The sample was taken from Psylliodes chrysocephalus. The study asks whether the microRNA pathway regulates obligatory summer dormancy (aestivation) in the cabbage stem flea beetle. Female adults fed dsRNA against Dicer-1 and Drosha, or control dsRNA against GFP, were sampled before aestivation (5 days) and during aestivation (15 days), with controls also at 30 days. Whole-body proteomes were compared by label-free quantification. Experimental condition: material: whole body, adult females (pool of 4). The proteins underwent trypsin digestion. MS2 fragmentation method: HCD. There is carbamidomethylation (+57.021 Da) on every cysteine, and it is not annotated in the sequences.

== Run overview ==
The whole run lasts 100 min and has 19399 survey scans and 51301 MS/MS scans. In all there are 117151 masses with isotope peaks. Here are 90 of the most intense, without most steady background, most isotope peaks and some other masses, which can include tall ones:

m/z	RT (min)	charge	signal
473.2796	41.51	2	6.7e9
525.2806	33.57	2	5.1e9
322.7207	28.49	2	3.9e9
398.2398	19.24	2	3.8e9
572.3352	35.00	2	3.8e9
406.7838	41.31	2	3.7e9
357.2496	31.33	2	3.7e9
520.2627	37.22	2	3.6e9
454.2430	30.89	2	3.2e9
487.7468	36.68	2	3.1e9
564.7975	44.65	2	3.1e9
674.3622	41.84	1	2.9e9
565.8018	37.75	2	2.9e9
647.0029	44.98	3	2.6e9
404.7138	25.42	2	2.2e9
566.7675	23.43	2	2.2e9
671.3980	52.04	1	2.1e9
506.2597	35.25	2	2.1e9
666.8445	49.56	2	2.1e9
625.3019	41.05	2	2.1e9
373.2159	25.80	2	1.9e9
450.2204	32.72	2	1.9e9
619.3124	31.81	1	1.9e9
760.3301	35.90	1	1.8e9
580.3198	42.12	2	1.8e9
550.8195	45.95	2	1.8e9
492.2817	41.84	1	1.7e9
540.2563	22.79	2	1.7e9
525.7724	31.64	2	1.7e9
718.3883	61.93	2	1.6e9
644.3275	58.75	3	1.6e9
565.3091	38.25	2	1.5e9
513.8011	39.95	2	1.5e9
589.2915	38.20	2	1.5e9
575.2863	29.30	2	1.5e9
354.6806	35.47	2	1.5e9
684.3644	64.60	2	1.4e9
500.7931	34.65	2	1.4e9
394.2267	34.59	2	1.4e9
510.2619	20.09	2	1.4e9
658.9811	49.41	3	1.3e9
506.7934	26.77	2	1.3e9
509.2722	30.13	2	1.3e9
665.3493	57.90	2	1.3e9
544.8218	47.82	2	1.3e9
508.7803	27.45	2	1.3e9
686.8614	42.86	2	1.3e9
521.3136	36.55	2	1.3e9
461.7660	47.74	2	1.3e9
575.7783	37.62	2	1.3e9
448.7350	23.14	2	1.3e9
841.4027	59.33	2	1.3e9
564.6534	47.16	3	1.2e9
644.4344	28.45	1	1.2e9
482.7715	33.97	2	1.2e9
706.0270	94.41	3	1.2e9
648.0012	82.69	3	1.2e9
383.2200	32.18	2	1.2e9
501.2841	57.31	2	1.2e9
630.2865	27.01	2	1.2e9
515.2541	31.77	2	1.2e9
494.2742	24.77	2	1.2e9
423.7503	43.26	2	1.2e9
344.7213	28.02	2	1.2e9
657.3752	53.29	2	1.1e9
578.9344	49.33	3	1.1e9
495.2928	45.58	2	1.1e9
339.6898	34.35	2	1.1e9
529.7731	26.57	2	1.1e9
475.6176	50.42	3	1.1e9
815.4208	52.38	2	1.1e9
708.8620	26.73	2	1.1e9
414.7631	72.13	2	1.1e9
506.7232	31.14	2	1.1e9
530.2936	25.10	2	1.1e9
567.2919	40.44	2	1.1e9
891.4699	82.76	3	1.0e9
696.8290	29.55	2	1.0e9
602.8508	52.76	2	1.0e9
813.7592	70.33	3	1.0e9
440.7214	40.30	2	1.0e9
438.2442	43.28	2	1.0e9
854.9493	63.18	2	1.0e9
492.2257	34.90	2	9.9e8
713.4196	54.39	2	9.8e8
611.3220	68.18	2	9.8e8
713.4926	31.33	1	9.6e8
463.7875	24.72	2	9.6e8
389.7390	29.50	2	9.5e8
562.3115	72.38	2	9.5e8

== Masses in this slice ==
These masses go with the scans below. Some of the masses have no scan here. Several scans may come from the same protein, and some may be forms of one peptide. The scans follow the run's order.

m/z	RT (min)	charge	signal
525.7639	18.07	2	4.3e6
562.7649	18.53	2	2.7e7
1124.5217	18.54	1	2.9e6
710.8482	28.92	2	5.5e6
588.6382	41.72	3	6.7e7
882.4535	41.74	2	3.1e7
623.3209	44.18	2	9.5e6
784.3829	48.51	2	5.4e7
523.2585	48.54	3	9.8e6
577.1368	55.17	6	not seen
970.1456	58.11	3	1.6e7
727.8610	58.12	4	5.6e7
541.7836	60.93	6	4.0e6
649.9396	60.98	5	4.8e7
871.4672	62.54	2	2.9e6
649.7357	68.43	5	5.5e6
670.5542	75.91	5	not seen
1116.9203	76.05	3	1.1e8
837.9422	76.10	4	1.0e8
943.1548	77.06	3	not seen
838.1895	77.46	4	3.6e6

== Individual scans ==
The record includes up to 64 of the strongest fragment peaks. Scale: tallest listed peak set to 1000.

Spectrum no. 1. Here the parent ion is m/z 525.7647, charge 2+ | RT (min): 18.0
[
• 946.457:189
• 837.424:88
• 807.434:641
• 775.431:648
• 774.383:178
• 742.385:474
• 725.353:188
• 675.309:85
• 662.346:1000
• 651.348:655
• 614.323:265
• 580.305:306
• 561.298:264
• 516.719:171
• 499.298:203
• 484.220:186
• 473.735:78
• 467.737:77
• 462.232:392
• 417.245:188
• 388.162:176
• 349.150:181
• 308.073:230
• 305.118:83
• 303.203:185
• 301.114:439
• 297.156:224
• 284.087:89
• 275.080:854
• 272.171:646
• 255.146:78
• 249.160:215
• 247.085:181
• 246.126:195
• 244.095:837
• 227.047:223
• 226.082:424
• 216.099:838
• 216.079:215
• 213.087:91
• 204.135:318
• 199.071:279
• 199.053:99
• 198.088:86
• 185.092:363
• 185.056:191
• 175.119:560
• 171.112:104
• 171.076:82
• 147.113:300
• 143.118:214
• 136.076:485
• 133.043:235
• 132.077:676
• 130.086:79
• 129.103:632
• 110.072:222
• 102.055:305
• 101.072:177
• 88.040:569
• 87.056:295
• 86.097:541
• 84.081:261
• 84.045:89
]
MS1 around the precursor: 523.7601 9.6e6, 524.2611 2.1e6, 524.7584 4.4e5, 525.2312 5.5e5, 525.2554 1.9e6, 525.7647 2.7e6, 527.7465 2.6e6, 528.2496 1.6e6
Fragment ions: y1 at 147.113, y2 at 204.135, y3 at 303.203, y4 at 417.245, y5 at 580.305, y6 at 651.348, y8 at 807.434, b2 at 244.095, b3 at 301.114, y1-18 at 129.103, y1-17 at 130.086, b2-18 at 226.082, b3-17 at 284.087, a1 at 87.056, a2 at 216.099, internal AYN at 349.150, imm E-18 at 84.045, imm K-17 at 84.081, imm E at 102.055, imm Y at 136.076
Call: NEGVAYNVGK
How sure: near certain

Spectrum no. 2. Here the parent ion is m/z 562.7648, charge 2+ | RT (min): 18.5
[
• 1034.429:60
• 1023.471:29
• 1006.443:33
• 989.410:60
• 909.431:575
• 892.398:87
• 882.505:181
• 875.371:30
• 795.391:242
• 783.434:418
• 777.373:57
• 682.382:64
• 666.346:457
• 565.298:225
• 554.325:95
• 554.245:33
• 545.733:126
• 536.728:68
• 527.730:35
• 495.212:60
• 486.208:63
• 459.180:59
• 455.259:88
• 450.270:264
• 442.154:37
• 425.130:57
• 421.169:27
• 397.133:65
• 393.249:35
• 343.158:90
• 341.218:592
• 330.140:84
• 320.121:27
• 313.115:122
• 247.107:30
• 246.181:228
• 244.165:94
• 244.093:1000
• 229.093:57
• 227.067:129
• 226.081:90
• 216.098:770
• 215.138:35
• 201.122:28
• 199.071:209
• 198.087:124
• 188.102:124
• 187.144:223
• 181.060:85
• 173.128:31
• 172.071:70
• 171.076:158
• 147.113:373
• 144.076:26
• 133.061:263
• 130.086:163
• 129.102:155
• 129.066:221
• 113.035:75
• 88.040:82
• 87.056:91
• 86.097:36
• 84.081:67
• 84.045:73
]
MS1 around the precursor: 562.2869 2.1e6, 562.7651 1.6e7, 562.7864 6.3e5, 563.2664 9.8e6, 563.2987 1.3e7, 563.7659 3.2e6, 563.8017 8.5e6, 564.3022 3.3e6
Fragment ions: y1 at 147.113, y2 at 246.181, y3 at 393.249, y4 at 450.270, y5 at 565.298, y6 at 666.346, y7 at 795.391, y8 at 909.431, y9 at 1023.471, b2 at 216.098, b3 at 330.140, b4 at 459.180, y1-18 at 129.102, y1-17 at 130.086, y7-18 at 777.373, y8-17 at 892.398, y9-17 at 1006.443, b2-18 at 198.087, b2-17 at 199.071, b3-17 at 313.115, b4-17 at 442.154, a2 at 188.102, internal NN at 229.093, internal DGF at 320.121, internal TDGF at 421.169, imm E-18 at 84.045, imm K-17 at 84.081, imm N at 87.056, imm D at 88.040
Call: TNNETDGFVK
How sure: near certain
Likely co-fragmented peptide: DQVTQVNPPK (2+), giving b2 at 244.093, y2 at 244.165, y3 at 341.218, b3 at 343.158, y4 at 455.259, y7 at 783.434, y8 at 882.505

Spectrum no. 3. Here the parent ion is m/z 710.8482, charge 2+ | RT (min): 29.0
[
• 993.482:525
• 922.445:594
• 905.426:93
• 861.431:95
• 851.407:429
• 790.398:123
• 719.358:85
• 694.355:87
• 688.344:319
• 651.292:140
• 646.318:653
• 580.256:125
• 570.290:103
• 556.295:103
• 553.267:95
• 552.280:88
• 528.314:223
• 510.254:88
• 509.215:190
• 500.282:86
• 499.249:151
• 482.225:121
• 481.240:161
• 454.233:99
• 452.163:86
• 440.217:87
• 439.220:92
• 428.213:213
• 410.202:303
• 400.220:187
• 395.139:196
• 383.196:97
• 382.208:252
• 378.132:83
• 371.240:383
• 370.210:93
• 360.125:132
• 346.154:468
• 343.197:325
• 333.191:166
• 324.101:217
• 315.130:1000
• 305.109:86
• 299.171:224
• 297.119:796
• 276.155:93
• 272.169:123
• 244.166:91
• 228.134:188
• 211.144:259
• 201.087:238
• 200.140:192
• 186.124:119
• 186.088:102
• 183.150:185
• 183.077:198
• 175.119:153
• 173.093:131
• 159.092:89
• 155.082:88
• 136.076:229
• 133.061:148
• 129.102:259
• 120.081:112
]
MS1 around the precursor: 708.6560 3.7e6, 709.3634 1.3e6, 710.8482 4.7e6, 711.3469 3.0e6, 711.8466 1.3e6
Fragment ions: y1 at 133.061, y3 at 343.197, y5 at 528.314, y6 at 688.344, y7 at 851.407, y8 at 922.445, y9 at 993.482, b2 at 201.087, b3 at 315.130, b4 at 428.213, b5 at 499.249, b6 at 570.290, y2-18 at 228.134, y8-17 at 905.426, b2-18 at 183.077, b3-18 at 297.119, b4-18 at 410.202, b5-18 at 481.240, b5-17 at 482.225, b6-18 at 552.280, b6-17 at 553.267, a2 at 173.093, a4 at 400.220, internal PI-28 at 183.150, internal AN at 186.088, internal GK at 186.124, internal PI at 211.144, internal ANL at 299.171, internal YC at 324.101, internal CGK at 346.154, internal ANLA at 370.210, internal AYC at 395.139, internal AYCG at 452.163, internal YCGK at 509.215, imm Y at 136.076
Call: EANLAAYCGKPIN
How sure: near certain

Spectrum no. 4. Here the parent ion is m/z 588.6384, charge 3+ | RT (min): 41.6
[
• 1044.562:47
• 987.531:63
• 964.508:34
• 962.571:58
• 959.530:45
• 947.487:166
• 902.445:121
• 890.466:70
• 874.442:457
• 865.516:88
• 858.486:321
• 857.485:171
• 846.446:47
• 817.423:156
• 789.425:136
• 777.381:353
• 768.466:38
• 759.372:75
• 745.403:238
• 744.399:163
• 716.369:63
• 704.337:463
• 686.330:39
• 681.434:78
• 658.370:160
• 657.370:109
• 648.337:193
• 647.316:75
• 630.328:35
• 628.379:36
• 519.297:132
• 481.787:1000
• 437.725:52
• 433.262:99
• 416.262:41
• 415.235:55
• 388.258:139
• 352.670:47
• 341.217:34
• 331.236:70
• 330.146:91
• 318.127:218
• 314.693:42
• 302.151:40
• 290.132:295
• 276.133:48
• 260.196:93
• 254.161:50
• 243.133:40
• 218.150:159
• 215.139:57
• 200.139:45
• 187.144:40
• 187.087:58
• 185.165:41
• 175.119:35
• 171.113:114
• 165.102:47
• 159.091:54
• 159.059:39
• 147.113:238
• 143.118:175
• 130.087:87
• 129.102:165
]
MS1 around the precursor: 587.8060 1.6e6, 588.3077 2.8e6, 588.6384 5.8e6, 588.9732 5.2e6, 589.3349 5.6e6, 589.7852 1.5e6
Fragment ions: y1 at 147.113, y2 at 218.150, y3 at 331.236, y4 at 388.258, y5 at 519.297, y6 at 648.337, y7 at 777.381, y8 at 890.466, y9 at 947.487, b2 at 254.161, b5 at 647.316, b6 at 704.337, b6^2 at 352.670, b7 at 817.423, b8 at 874.442, b8^2 at 437.725, b9 at 987.531, y1-18 at 129.102, y1-17 at 130.087, y2-18 at 200.139, y6-18 at 630.328, y7-18 at 759.372, b6-18 at 686.330, a7 at 789.425, a8 at 846.446, a9 at 959.530, internal MGI at 302.151, internal GLGL at 341.217
Call: RPYTEGLGLEEMGIAK
How sure: near certain

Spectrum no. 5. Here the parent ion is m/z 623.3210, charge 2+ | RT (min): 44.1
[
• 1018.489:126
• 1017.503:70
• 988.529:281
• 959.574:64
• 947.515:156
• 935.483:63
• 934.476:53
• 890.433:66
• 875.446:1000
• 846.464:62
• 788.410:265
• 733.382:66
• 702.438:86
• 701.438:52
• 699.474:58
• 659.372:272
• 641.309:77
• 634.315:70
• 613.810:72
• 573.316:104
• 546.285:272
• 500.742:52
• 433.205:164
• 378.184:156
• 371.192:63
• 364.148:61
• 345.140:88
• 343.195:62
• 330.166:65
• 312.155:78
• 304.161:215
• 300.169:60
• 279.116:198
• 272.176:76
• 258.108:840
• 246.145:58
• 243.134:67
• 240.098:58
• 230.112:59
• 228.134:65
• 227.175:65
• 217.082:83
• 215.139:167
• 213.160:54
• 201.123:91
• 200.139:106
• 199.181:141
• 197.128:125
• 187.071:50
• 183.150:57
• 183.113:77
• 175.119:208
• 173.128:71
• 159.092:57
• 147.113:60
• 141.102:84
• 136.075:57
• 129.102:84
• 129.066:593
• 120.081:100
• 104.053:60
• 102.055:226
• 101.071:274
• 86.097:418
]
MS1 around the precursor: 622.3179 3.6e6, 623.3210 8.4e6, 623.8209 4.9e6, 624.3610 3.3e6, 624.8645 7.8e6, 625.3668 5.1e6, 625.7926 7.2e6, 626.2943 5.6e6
Fragment ions: y1 at 175.119, y2 at 304.161, y4 at 546.285, y6 at 788.410, b2 at 201.123, b3 at 330.166, b2-18 at 183.113, b3-18 at 312.155, a2 at 173.128, imm L/I at 86.097, imm Q at 101.071, imm E at 102.055
Call: TVEQLEEIER
How sure: very likely
Likely co-fragmented peptide: LWTLVTEQTR (2+), giving b2 at 300.169, y5 at 634.315, y6 at 733.382, y7 at 846.464, y8 at 947.515

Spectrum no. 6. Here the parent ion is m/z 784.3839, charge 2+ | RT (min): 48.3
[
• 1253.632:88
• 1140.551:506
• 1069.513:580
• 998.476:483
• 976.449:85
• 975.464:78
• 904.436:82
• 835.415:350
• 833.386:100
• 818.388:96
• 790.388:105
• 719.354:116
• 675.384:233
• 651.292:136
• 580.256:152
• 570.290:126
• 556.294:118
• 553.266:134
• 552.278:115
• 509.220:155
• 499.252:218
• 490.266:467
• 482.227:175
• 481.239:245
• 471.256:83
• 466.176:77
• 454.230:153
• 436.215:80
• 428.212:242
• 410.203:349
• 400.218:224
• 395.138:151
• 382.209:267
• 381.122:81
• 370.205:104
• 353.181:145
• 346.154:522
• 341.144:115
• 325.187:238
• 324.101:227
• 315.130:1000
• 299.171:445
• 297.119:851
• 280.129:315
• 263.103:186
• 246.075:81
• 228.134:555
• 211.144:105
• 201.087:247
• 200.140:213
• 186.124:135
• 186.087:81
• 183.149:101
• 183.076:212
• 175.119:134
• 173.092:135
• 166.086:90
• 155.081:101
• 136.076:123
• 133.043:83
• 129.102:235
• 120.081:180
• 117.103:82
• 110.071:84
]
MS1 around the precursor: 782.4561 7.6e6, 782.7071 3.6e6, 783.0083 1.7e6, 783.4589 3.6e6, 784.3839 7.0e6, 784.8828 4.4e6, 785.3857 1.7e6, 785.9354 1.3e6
Against scan 3, this peptide measures about 147.07 Da heavier. The peaks in common include that scan's b2, b3, b4, b5 and b6. Shifted by that mass: scan 3's y1 to 280.129 (y2 here), y3 to 490.266 (y4 here), y5 to 675.384 (y6 here), y6 to 835.415 (y7 here), y7 to 998.476 (y8 here).
Fragment ions: y1 at 166.086, y2 at 280.129, y4 at 490.266, y6 at 675.384, y7 at 835.415, y8 at 998.476, y9 at 1069.513, y10 at 1140.551, y11 at 1253.632, b2 at 201.087, b3 at 315.130, b4 at 428.212, b5 at 499.252, b6 at 570.290, y2-17 at 263.103, y7-17 at 818.388, b2-18 at 183.076, b3-18 at 297.119, b4-18 at 410.203, b5-18 at 481.239, b5-17 at 482.227, b6-18 at 552.278, b6-17 at 553.266, a2 at 173.092, a4 at 400.218, a5 at 471.256, internal PI-28 at 183.149, internal AN at 186.087, internal GK at 186.124, internal NL-28 at 200.140, internal PI at 211.144, internal NL at 228.134, internal ANL at 299.171, internal YC at 324.101, internal PIN at 325.187, internal CGK at 346.154, internal YCG at 381.122, internal AYC at 395.138, internal AAYC at 466.176, internal YCGK at 509.220, imm F at 120.081, imm C(cam) at 133.043, imm Y at 136.076
Call: EANLAAYCGKPINF
How sure: near certain

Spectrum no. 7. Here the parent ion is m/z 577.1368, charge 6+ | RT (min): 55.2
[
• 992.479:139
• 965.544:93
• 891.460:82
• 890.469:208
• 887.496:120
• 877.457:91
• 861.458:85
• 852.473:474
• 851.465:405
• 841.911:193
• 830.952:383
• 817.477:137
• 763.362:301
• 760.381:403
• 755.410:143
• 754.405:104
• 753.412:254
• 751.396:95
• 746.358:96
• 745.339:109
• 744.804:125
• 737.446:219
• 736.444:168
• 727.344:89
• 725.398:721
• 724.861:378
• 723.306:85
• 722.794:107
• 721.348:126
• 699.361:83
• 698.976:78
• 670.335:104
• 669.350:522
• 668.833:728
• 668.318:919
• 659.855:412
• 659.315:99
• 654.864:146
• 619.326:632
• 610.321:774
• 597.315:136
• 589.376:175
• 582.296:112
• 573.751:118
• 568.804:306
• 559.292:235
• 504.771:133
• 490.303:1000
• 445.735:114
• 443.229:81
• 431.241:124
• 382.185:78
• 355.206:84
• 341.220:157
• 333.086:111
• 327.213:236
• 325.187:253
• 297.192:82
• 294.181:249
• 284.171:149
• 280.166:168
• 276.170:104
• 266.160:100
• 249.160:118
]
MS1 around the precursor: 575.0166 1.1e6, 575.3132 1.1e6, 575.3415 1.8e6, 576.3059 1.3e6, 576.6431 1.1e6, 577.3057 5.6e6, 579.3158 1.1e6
Fragment ions: y2 at 284.171, y3 at 355.206, y7 at 753.412, y8 at 890.469, y8^2 at 445.735, y10^2 at 582.296, y12^2 at 668.318, y13^2 at 724.861, y14^2 at 760.381, y15^2 at 841.911, b3 at 327.213, b8 at 861.458, b8^2 at 431.241, b9^2 at 504.771, b10^2 at 568.804, b11^2 at 619.326, b13^2 at 725.398, b15^2 at 830.952, b16^2 at 887.496, y2-18 at 266.160, y12-18^2 at 659.315, b11-18^2 at 610.321, b12-18^2 at 659.855, internal LPN at 325.187, internal GDC at 333.086, internal PNIYA at 559.292
Call: GRIPVNSHFQTVLPNIYAIGDCIHGPMLAHK isolated at M+2
How sure: near certain

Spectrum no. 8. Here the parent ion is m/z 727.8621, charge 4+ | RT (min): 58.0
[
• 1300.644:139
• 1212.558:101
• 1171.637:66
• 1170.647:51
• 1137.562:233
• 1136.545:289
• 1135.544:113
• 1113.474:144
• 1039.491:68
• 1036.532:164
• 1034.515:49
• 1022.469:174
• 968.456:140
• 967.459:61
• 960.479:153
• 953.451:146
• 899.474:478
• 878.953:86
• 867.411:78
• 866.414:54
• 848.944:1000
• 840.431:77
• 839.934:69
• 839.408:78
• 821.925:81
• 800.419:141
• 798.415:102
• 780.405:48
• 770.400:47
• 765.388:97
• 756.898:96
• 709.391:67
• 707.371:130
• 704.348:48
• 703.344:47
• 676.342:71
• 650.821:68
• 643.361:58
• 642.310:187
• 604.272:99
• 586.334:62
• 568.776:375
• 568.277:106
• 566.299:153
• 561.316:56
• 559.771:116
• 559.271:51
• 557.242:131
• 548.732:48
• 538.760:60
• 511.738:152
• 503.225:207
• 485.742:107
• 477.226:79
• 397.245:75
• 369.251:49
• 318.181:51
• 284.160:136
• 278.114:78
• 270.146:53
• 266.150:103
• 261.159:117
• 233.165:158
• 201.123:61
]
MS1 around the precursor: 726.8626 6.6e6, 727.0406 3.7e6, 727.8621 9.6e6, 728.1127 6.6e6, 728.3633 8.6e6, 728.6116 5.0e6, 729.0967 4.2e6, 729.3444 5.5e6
Fragment ions: y8 at 899.474, y9 at 1036.532, y10 at 1137.562, y11 at 1300.644, y11^2 at 650.821, y12^2 at 707.371, y13^2 at 756.898, y14^2 at 800.419, y15^2 at 848.944, y15^3 at 566.299, b6 at 561.316, b7 at 676.342, b8 at 839.408, b9 at 953.451, b9^2 at 477.226, b10 at 1113.474, b10^2 at 557.242, b11 at 1212.558, y11-17^2 at 642.310, y15-18^2 at 839.934, y15-17^2 at 840.431, b10-17^2 at 548.732, internal VPS-18 at 266.150, internal YN at 278.114, internal VPS at 284.160, internal PSVI at 397.245
Call: GGPVHIDYNCVPSVIYTHPEVGWVGR
How sure: near certain

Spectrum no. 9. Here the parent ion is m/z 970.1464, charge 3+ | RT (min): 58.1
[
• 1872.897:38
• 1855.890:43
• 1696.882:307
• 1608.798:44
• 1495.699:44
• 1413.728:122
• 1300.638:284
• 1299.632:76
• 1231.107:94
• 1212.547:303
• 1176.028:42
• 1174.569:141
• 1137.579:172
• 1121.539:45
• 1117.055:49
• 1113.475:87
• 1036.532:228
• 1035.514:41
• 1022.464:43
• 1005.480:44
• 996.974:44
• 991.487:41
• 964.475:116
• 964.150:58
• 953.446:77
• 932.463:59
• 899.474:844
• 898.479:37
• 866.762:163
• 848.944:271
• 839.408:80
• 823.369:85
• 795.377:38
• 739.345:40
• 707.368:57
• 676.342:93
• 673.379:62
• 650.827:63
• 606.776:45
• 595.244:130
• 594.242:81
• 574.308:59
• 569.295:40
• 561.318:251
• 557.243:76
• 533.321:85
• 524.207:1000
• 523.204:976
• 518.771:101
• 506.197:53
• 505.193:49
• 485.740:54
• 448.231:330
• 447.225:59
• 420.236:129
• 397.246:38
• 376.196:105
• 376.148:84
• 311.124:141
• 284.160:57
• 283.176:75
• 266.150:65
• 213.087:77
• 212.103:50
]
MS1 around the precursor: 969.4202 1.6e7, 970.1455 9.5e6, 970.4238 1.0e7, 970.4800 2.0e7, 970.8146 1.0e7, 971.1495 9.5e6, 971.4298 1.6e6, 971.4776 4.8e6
Same neutral mass as scan 8, in a different charge state and at about the same time. Shared peaks include that scan's b11, y8, y9, y10, y11, y11^2, y12^2 and y15^2.
Fragment ions: y5 at 574.308, y6 at 673.379, y8 at 899.474, y9 at 1036.532, y9^2 at 518.771, y10 at 1137.579, y10^2 at 569.295, y11 at 1300.638, y11^2 at 650.827, y12 at 1413.728, y12^2 at 707.368, y15 at 1696.882, y15^2 at 848.944, y16^2 at 898.479, y18^2 at 1035.514, y19^2 at 1117.055, y20^2 at 1174.569, y21^2 at 1231.107, y22^2 at 1299.632, b3 at 212.103, b5 at 448.231, b6 at 561.318, b7 at 676.342, b8 at 839.408, b9 at 953.446, b10 at 1113.475, b10^2 at 557.243, b11 at 1212.547, b11^2 at 606.776, b14 at 1495.699, b15 at 1608.798, b17 at 1872.897, b18^2 at 1005.480, b14-18^2 at 739.345, b18-17^2 at 996.974, a5 at 420.236, a6 at 533.321, precursor-18^3 at 964.150, precursor-17^3 at 964.475, internal VPS-18 at 266.150, internal VPS at 284.160, internal PSVI at 397.246
Call: GGPVHIDYNCVPSVIYTHPEVGWVGR
How sure: near certain

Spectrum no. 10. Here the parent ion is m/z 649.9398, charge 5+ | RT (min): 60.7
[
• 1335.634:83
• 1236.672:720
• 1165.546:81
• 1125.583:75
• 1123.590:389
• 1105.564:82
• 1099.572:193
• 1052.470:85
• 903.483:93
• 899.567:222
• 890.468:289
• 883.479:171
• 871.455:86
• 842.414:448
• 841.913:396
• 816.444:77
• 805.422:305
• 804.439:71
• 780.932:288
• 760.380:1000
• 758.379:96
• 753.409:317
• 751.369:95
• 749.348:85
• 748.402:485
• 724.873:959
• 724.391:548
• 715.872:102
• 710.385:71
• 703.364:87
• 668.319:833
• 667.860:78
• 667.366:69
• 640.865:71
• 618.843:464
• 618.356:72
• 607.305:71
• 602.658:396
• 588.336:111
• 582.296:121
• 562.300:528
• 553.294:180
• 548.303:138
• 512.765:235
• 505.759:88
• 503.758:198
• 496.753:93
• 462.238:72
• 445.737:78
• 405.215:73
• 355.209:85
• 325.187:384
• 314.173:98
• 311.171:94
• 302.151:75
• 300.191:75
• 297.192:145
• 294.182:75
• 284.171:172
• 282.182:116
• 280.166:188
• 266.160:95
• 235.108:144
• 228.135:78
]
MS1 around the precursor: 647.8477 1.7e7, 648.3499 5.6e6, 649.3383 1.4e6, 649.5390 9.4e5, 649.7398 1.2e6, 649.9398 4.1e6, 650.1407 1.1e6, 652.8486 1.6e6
Fragment ions: y2 at 284.171, y3 at 355.209, y7 at 753.409, y8 at 890.468, y8^2 at 445.737, y10^2 at 582.296, y12 at 1335.634, y12^2 at 668.319, y14^2 at 760.380, y15^2 at 841.913, b8^2 at 462.238, b9^2 at 512.765, b10 at 1123.590, b10^2 at 562.300, b11 at 1236.672, b11^2 at 618.843, b12^2 at 667.366, b13^2 at 724.391, b14^2 at 780.932, y2-18 at 266.160, y14-18^2 at 751.369, b9-18^2 at 503.758, b10-18^2 at 553.294, b13-17^2 at 715.872, internal NI at 228.135, internal YA at 235.108, internal PVN at 311.171, internal LPN at 325.187, internal YAIG at 405.215, y15^2 13C at 842.414
Call: IPVNSHFQTVLPNIYAIGDCIHGPMLAHK isolated at M+3
How sure: near certain

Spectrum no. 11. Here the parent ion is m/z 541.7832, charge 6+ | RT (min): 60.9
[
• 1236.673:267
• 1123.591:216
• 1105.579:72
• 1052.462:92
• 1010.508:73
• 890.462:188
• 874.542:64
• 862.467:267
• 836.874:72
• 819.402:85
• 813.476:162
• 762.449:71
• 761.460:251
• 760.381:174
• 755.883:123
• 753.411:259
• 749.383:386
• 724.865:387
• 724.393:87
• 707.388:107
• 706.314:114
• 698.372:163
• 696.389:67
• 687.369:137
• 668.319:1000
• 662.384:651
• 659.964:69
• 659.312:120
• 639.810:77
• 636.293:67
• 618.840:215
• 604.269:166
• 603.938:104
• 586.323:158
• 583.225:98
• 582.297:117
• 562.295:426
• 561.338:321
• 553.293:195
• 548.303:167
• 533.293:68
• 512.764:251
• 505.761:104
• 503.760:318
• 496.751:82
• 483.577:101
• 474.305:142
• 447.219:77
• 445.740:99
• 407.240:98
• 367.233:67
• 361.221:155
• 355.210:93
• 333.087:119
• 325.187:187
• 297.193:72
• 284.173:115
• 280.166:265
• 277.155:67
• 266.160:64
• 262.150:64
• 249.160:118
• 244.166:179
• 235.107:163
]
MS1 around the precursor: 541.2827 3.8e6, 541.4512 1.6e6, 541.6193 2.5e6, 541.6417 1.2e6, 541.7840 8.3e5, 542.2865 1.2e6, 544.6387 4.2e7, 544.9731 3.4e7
Fragment ions: y2 at 284.173, y3 at 355.210, y6 at 696.389, y7 at 753.411, y8 at 890.462, y8^2 at 445.740, y10^2 at 582.297, y11^2 at 639.810, y12^2 at 668.319, y13^2 at 724.865, y13^3 at 483.577, y14^2 at 760.381, b9^2 at 512.764, b10 at 1123.591, b10^2 at 562.295, b11 at 1236.673, b11^2 at 618.840, b13^2 at 724.393, b15^2 at 862.467, y2-18 at 266.160, y12-18^2 at 659.312, b9-18^2 at 503.760, b10-18 at 1105.579, b10-18^2 at 553.293, internal YA at 235.107, internal IY-28 at 249.160, internal IY at 277.155, internal LPN at 325.187, internal GDC at 333.087
Call: IPVNSHFQTVLPNIYAIGDCIHGPMLAHK isolated at M+3
How sure: near certain

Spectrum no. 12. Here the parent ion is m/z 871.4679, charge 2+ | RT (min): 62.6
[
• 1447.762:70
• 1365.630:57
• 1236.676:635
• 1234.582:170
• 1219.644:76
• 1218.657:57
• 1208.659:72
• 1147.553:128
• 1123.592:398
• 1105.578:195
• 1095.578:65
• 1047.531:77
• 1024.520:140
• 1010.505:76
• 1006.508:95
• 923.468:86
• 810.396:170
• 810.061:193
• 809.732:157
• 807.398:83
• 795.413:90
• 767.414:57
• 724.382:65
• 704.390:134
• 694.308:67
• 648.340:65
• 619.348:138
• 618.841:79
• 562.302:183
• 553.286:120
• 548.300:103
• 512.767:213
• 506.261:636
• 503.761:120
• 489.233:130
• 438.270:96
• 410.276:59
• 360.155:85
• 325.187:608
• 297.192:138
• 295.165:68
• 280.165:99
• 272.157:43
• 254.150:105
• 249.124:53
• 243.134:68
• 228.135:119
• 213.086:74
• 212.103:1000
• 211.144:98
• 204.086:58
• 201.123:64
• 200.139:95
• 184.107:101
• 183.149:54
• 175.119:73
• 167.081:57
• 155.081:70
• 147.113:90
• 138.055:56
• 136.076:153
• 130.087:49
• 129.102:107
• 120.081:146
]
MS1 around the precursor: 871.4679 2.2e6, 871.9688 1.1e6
Fragment ions: y2 at 295.165, y4 at 506.261, y5 at 619.348, b2 at 211.144, b6 at 648.340, b7 at 795.413, b8 at 923.468, b9 at 1024.520, b9^2 at 512.767, b10 at 1123.592, b10^2 at 562.302, b11 at 1236.676, b11^2 at 618.841, b13 at 1447.762, b13^2 at 724.382, y4-17 at 489.233, b9-18 at 1006.508, b9-18^2 at 503.761, b10-18 at 1105.578, b10-18^2 at 553.286, b11-18 at 1218.657, b11-17 at 1219.644, a2 at 183.149, a7 at 767.414, internal PN-28 at 184.107, internal NI-28 at 200.139, internal TV at 201.123, internal PN at 212.103, internal NI at 228.135, internal LPN at 325.187, internal LPNI at 438.270, imm F at 120.081, imm Y at 136.076
Call: IPVNSHFQTVLPNIY
How sure: near certain

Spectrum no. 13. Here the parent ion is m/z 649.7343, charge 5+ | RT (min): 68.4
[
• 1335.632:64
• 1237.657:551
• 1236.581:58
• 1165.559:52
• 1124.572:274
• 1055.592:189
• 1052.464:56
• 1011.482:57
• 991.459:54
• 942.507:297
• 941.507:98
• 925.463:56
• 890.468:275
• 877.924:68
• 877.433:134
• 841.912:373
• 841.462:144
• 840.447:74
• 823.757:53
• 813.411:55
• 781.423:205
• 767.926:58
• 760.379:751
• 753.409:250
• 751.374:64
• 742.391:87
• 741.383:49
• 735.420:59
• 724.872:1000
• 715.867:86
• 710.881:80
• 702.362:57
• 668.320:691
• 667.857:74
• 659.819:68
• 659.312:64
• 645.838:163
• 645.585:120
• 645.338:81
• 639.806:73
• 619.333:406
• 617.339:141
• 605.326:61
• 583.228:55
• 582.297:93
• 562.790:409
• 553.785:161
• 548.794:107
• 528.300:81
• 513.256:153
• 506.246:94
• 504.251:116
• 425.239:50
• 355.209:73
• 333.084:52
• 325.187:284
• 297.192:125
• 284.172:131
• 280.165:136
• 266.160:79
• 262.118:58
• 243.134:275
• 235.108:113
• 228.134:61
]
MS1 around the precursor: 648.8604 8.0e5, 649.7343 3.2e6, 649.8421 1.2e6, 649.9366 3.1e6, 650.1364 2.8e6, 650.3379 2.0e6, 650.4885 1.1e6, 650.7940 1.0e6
Fragment ions: y2 at 284.172, y3 at 355.209, y7 at 753.409, y8 at 890.468, y10^2 at 582.297, y11^2 at 639.806, y12 at 1335.632, y12^2 at 668.320, y14^2 at 760.379, y15^2 at 841.912, b4 at 425.239, b9^2 at 513.256, b10 at 1124.572, b10^2 at 562.790, b11 at 1237.657, b11^2 at 619.333, b12^2 at 667.857, b14^2 at 781.423, y2-18 at 266.160, y12-18^2 at 659.312, y14-18^2 at 751.374, b9-18^2 at 504.251, b10-18^2 at 553.785, b13-18^2 at 715.867, internal NI at 228.134, internal YA at 235.108, internal LPN at 325.187, internal GDC at 333.084, y12-18^2 13C at 659.819
Call: IPVN(+0.98)SHFQTVLPNIYAIGDCIHGPMLAHK isolated at M+1
How sure: likely
Other contenders: IPVNSHFQ(+0.98)TVLPNIYAIGDCIHGPMLAHK isolated at M+1 - long shot

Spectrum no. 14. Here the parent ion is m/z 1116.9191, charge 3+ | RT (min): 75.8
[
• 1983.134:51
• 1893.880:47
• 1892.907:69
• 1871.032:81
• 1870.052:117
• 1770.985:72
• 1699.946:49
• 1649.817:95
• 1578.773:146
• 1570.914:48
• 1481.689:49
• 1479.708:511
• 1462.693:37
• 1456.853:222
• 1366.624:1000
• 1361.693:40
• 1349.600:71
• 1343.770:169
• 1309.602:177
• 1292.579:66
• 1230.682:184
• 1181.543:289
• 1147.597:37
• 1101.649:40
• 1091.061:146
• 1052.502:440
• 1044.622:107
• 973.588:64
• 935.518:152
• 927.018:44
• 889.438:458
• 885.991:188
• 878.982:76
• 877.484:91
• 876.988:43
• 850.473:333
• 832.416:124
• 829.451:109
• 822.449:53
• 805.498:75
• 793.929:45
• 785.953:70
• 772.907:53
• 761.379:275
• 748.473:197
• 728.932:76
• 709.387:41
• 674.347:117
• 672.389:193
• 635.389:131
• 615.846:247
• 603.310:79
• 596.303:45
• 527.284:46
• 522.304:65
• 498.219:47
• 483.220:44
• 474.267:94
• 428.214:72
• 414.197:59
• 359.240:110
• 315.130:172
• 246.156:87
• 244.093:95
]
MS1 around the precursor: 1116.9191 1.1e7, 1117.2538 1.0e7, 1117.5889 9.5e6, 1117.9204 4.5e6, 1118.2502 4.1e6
Fragment ions: y2 at 246.156, y3 at 359.240, y4 at 474.267, y5 at 603.310, y6 at 674.347, y7 at 761.379, y8 at 832.416, y9 at 889.438, y10 at 1052.502, y11 at 1181.543, y12 at 1309.602, y13 at 1366.624, y14 at 1479.708, y15 at 1578.773, y16 at 1649.817, y18 at 1892.907, b5 at 522.304, b6 at 635.389, b7 at 748.473, b8 at 805.498, b10 at 973.588, b11 at 1044.622, b12 at 1101.649, b13 at 1230.682, b13^2 at 615.846, b14 at 1343.770, b14^2 at 672.389, b15 at 1456.853, b15^2 at 728.932, b16^2 at 785.953, b17 at 1699.946, b17^2 at 850.473, b18 at 1770.985, b18^2 at 885.991, b19 at 1870.052, b19^2 at 935.518, b20 at 1983.134, y12-17 at 1292.579, y13-17 at 1349.600, y14-17 at 1462.693, b18-18^2 at 876.988, b18-17^2 at 877.484, b19-17^2 at 927.018, internal NE at 244.093, internal NEA at 315.130, internal NEAV at 414.197, internal INEA at 428.214
Call: ILGTHIIGPAAGELINEAVLGQEYGASAEDIAR
How sure: near certain

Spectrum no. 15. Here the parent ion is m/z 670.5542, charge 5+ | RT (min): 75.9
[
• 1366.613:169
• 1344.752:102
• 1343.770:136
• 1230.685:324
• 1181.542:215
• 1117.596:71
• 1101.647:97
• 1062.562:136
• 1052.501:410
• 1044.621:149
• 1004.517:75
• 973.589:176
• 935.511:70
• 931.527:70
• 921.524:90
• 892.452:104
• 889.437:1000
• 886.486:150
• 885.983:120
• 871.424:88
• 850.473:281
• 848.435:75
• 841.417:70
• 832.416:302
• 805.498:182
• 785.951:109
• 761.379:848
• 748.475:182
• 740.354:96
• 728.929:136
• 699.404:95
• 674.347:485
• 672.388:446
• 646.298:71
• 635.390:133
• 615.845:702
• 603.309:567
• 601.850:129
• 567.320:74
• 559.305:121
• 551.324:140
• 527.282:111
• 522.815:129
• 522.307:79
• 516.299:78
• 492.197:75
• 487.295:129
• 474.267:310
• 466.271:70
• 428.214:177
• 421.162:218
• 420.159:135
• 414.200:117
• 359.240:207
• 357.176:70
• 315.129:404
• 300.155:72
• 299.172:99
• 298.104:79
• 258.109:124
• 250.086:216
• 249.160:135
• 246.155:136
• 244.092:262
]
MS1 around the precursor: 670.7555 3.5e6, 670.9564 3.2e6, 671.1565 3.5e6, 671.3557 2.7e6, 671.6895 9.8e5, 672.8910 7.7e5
The same neutral mass as scan 14, in a different charge state and at about the same time. Shared peaks include that scan's y5, y6, y7, y8, y9, y10, y11 and y13.
Fragment ions: y2 at 246.155, y3 at 359.240, y4 at 474.267, y5 at 603.309, y6 at 674.347, y7 at 761.379, y8 at 832.416, y9 at 889.437, y10 at 1052.501, y11 at 1181.542, y13 at 1366.613, y14^2 at 740.354, b5 at 522.307, b6 at 635.390, b7 at 748.475, b8 at 805.498, b10 at 973.589, b10^2 at 487.295, b11 at 1044.621, b11^2 at 522.815, b12 at 1101.647, b12^2 at 551.324, b13 at 1230.685, b13^2 at 615.845, b14 at 1343.770, b14^2 at 672.388, b15^2 at 728.929, b16^2 at 785.951, b17^2 at 850.473, b18^2 at 885.983, y9-18 at 871.424, y12-18^2 at 646.298, internal NE at 244.092, internal QE at 258.109, internal LGQ at 299.172, internal GEL at 300.155, internal NEA at 315.129, internal INE at 357.176, internal NEAV at 414.200, internal INEA at 428.214, b18^2 13C at 886.486
Call: ILGTHIIGPAAGELINEAVLGQEYGASAEDIAR
How sure: near certain

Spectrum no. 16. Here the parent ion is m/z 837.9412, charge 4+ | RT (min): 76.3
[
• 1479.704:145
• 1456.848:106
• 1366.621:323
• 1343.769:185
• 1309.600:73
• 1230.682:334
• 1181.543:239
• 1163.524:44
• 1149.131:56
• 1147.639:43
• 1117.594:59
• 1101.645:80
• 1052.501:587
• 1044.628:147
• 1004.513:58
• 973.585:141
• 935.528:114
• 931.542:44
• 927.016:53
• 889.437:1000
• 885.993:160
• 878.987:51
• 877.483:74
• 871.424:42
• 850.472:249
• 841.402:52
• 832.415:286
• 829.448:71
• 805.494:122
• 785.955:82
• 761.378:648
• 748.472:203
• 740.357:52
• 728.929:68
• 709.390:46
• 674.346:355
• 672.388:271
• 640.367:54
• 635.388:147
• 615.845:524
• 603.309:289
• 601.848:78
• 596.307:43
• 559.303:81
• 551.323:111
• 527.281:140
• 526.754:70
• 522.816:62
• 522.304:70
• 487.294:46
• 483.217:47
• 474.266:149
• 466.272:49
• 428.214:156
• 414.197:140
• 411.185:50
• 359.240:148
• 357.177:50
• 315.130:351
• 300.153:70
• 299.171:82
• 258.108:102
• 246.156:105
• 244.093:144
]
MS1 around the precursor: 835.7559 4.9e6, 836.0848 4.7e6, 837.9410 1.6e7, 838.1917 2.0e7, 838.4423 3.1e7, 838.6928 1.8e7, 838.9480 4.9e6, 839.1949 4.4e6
Same neutral mass as scan 14, in a different charge state. Shared peaks include that scan's y7, y8, y9, y10, y11, y12, y13 and y14.
Fragment ions: y2 at 246.156, y3 at 359.240, y4 at 474.266, y5 at 603.309, y6 at 674.346, y7 at 761.378, y8 at 832.415, y9 at 889.437, y10 at 1052.501, y10^2 at 526.754, y11 at 1181.543, y12 at 1309.600, y13 at 1366.621, y14 at 1479.704, y14^2 at 740.357, b5 at 522.304, b6 at 635.388, b7 at 748.472, b8 at 805.494, b10 at 973.585, b10^2 at 487.294, b11 at 1044.628, b11^2 at 522.816, b12 at 1101.645, b12^2 at 551.323, b13 at 1230.682, b13^2 at 615.845, b14 at 1343.769, b14^2 at 672.388, b15 at 1456.848, b15^2 at 728.929, b16^2 at 785.955, b17^2 at 850.472, b18^2 at 885.993, b19^2 at 935.528, b23^2 at 1149.131, y9-18 at 871.424, y11-18 at 1163.524, b18-17^2 at 877.483, b19-17^2 at 927.016, internal NE at 244.093, internal QE at 258.108, internal LGQ at 299.171, internal GEL at 300.153, internal NEA at 315.130, internal INE at 357.177, internal NEAV at 414.197, internal INEA at 428.214
Call: ILGTHIIGPAAGELINEAVLGQEYGASAEDIAR
How sure: near certain

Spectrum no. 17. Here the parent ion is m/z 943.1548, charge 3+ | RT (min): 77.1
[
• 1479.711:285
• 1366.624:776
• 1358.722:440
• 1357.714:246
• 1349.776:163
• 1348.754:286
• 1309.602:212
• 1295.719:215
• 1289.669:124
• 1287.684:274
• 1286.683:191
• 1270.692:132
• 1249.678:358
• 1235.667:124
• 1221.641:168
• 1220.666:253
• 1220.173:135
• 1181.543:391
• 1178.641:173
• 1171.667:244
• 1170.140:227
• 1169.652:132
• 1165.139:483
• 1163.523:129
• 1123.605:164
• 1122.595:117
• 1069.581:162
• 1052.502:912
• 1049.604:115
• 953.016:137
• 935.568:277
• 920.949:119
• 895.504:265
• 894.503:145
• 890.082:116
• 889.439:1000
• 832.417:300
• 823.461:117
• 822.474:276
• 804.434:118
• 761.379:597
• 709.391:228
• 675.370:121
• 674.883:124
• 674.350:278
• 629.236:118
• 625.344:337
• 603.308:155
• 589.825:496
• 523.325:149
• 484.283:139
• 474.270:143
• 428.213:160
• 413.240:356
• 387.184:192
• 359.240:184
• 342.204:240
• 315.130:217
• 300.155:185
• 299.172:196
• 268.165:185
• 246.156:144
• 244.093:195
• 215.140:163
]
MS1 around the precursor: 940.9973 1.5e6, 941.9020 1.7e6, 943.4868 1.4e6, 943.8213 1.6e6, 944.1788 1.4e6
Relative to scan 15, the neutral mass is about 521.29 Da lighter. The peaks in common include that scan's y5, y6, y7, y8, y9, y10, y11 and y13. Moved by the same mass: that scan's b11 to 523.325 (b6 here), b13 to 709.391 (b8 here), b14 to 822.474 (b9 here).
Fragment ions: y2 at 246.156, y3 at 359.240, y4 at 474.270, y5 at 603.308, y6 at 674.350, y7 at 761.379, y8 at 832.417, y9 at 889.439, y10 at 1052.502, y11 at 1181.543, y12 at 1309.602, y13 at 1366.624, y14 at 1479.711, b6 at 523.325, b8 at 709.391, b9 at 822.474, b11 at 1049.604, b12 at 1178.641, b13 at 1249.678, b14 at 1348.754, y11-18 at 1163.523, internal NE at 244.093, internal IGP at 268.165, internal LGQ at 299.172, internal GEL at 300.155, internal NEA at 315.130, internal GELI at 413.240, internal INEA at 428.213
Call: IIGPAAGELINEAVLGQEYGASAEDIAR
How sure: near certain

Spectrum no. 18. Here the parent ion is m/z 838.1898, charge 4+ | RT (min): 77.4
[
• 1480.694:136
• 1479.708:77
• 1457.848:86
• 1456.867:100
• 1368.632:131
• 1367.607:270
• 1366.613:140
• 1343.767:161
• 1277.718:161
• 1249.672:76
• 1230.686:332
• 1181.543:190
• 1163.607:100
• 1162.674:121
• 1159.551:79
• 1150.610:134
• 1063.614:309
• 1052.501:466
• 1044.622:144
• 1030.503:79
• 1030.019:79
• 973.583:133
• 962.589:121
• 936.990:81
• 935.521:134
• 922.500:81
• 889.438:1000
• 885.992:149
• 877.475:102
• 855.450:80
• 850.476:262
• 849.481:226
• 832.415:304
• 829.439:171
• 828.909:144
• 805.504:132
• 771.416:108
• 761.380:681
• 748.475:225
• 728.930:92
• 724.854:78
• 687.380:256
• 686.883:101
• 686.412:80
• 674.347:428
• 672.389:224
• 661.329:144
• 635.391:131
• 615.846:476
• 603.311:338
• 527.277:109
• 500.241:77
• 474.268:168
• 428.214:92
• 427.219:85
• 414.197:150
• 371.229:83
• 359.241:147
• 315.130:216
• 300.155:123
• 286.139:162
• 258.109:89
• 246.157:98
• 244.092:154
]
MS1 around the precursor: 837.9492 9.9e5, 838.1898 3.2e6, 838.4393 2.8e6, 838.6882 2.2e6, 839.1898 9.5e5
Fragment ions: y2 at 246.157, y3 at 359.241, y4 at 474.268, y5 at 603.311, y6 at 674.347, y7 at 761.380, y8 at 832.415, y9 at 889.438, y10 at 1052.501, y11 at 1181.543, y13 at 1366.613, y14 at 1479.708, b6 at 635.391, b7 at 748.475, b10 at 973.583, b11 at 1044.622, b13 at 1230.686, b13^2 at 615.846, b14 at 1343.767, b14^2 at 672.389, b15^2 at 728.930, b17^2 at 850.476, b18^2 at 885.992, b19^2 at 935.521, b18-17^2 at 877.475, internal NE at 244.092, internal QE at 258.109, internal GEL at 300.155, internal NEA at 315.130, internal NEAV at 414.197, internal INEA at 428.214, y13 13C at 1367.607
Call: ILGTHIIGPAAGELINEAVLGQEYGASAEDIAR isolated at M+1
How sure: likely
Other contenders: ILGTHIIGPAAGELINEAVLGQ(+0.98)EYGASAEDIAR - long shot
A deamidated peptide is hard to tell from a heavier isotope of the unmodified one.

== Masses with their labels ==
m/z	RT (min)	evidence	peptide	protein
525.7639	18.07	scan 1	NEGVAYNVGK	Dihydrolipoyl dehydrogenase (A0A9P0G820)
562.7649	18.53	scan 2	TNNETDGFVK	Dihydrolipoyl dehydrogenase (A0A9P0G820)
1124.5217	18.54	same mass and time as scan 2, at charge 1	TNNETDGFVK	Dihydrolipoyl dehydrogenase (A0A9P0G820)
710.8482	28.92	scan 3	EANLAAYCGKPIN	Dihydrolipoyl dehydrogenase (A0A9P0G820)
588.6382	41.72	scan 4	RPYTEGLGLEEMGIAK	Dihydrolipoyl dehydrogenase (A0A9P0G820)
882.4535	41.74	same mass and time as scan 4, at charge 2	RPYTEGLGLEEMGIAK	Dihydrolipoyl dehydrogenase (A0A9P0G820)
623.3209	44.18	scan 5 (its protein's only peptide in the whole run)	TVEQLEEIER	DUF4806 domain-containing protein (A0A9P0CMV5) (rests on one peptide)
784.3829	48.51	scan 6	EANLAAYCGKPINF	Dihydrolipoyl dehydrogenase (A0A9P0G820)
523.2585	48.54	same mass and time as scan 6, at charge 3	EANLAAYCGKPINF	Dihydrolipoyl dehydrogenase (A0A9P0G820)
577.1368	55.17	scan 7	GRIPVNSHFQTVLPNIYAIGDCIHGPMLAHK isolated at M+2	Dihydrolipoyl dehydrogenase (A0A9P0G820)
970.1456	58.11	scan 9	GGPVHIDYNCVPSVIYTHPEVGWVGR	Dihydrolipoyl dehydrogenase (A0A9P0G820)
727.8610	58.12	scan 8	GGPVHIDYNCVPSVIYTHPEVGWVGR	Dihydrolipoyl dehydrogenase (A0A9P0G820)
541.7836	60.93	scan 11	IPVNSHFQTVLPNIYAIGDCIHGPMLAHK isolated at M+3	Dihydrolipoyl dehydrogenase (A0A9P0G820)
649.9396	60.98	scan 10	IPVNSHFQTVLPNIYAIGDCIHGPMLAHK isolated at M+3	Dihydrolipoyl dehydrogenase (A0A9P0G820)
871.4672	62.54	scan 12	IPVNSHFQTVLPNIY	Dihydrolipoyl dehydrogenase (A0A9P0G820)
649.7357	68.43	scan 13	IPVN(+0.98)SHFQTVLPNIYAIGDCIHGPMLAHK isolated at M+1 (uncertain)	Dihydrolipoyl dehydrogenase (A0A9P0G820)
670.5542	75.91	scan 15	ILGTHIIGPAAGELINEAVLGQEYGASAEDIAR	Dihydrolipoyl dehydrogenase (A0A9P0G820)
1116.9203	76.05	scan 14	ILGTHIIGPAAGELINEAVLGQEYGASAEDIAR	Dihydrolipoyl dehydrogenase (A0A9P0G820)
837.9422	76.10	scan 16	ILGTHIIGPAAGELINEAVLGQEYGASAEDIAR	Dihydrolipoyl dehydrogenase (A0A9P0G820)
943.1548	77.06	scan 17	IIGPAAGELINEAVLGQEYGASAEDIAR	Dihydrolipoyl dehydrogenase (A0A9P0G820)
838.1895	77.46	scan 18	ILGTHIIGPAAGELINEAVLGQEYGASAEDIAR isolated at M+1 (uncertain)	Dihydrolipoyl dehydrogenase (A0A9P0G820)

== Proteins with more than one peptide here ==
- Scans 1, 2, 3, 4, 6, 7, 8, 9, 10, 11, 12, 13, 14, 15, 16, 17 and 18: 11 peptides of Dihydrolipoyl dehydrogenase (PSYICH_LOCUS2886, A0A9P0G820). These scans cover residues 313-328, 332-362, 376-401, 408-417, 428-437, 447-479 and 493-506 of its 506 residues.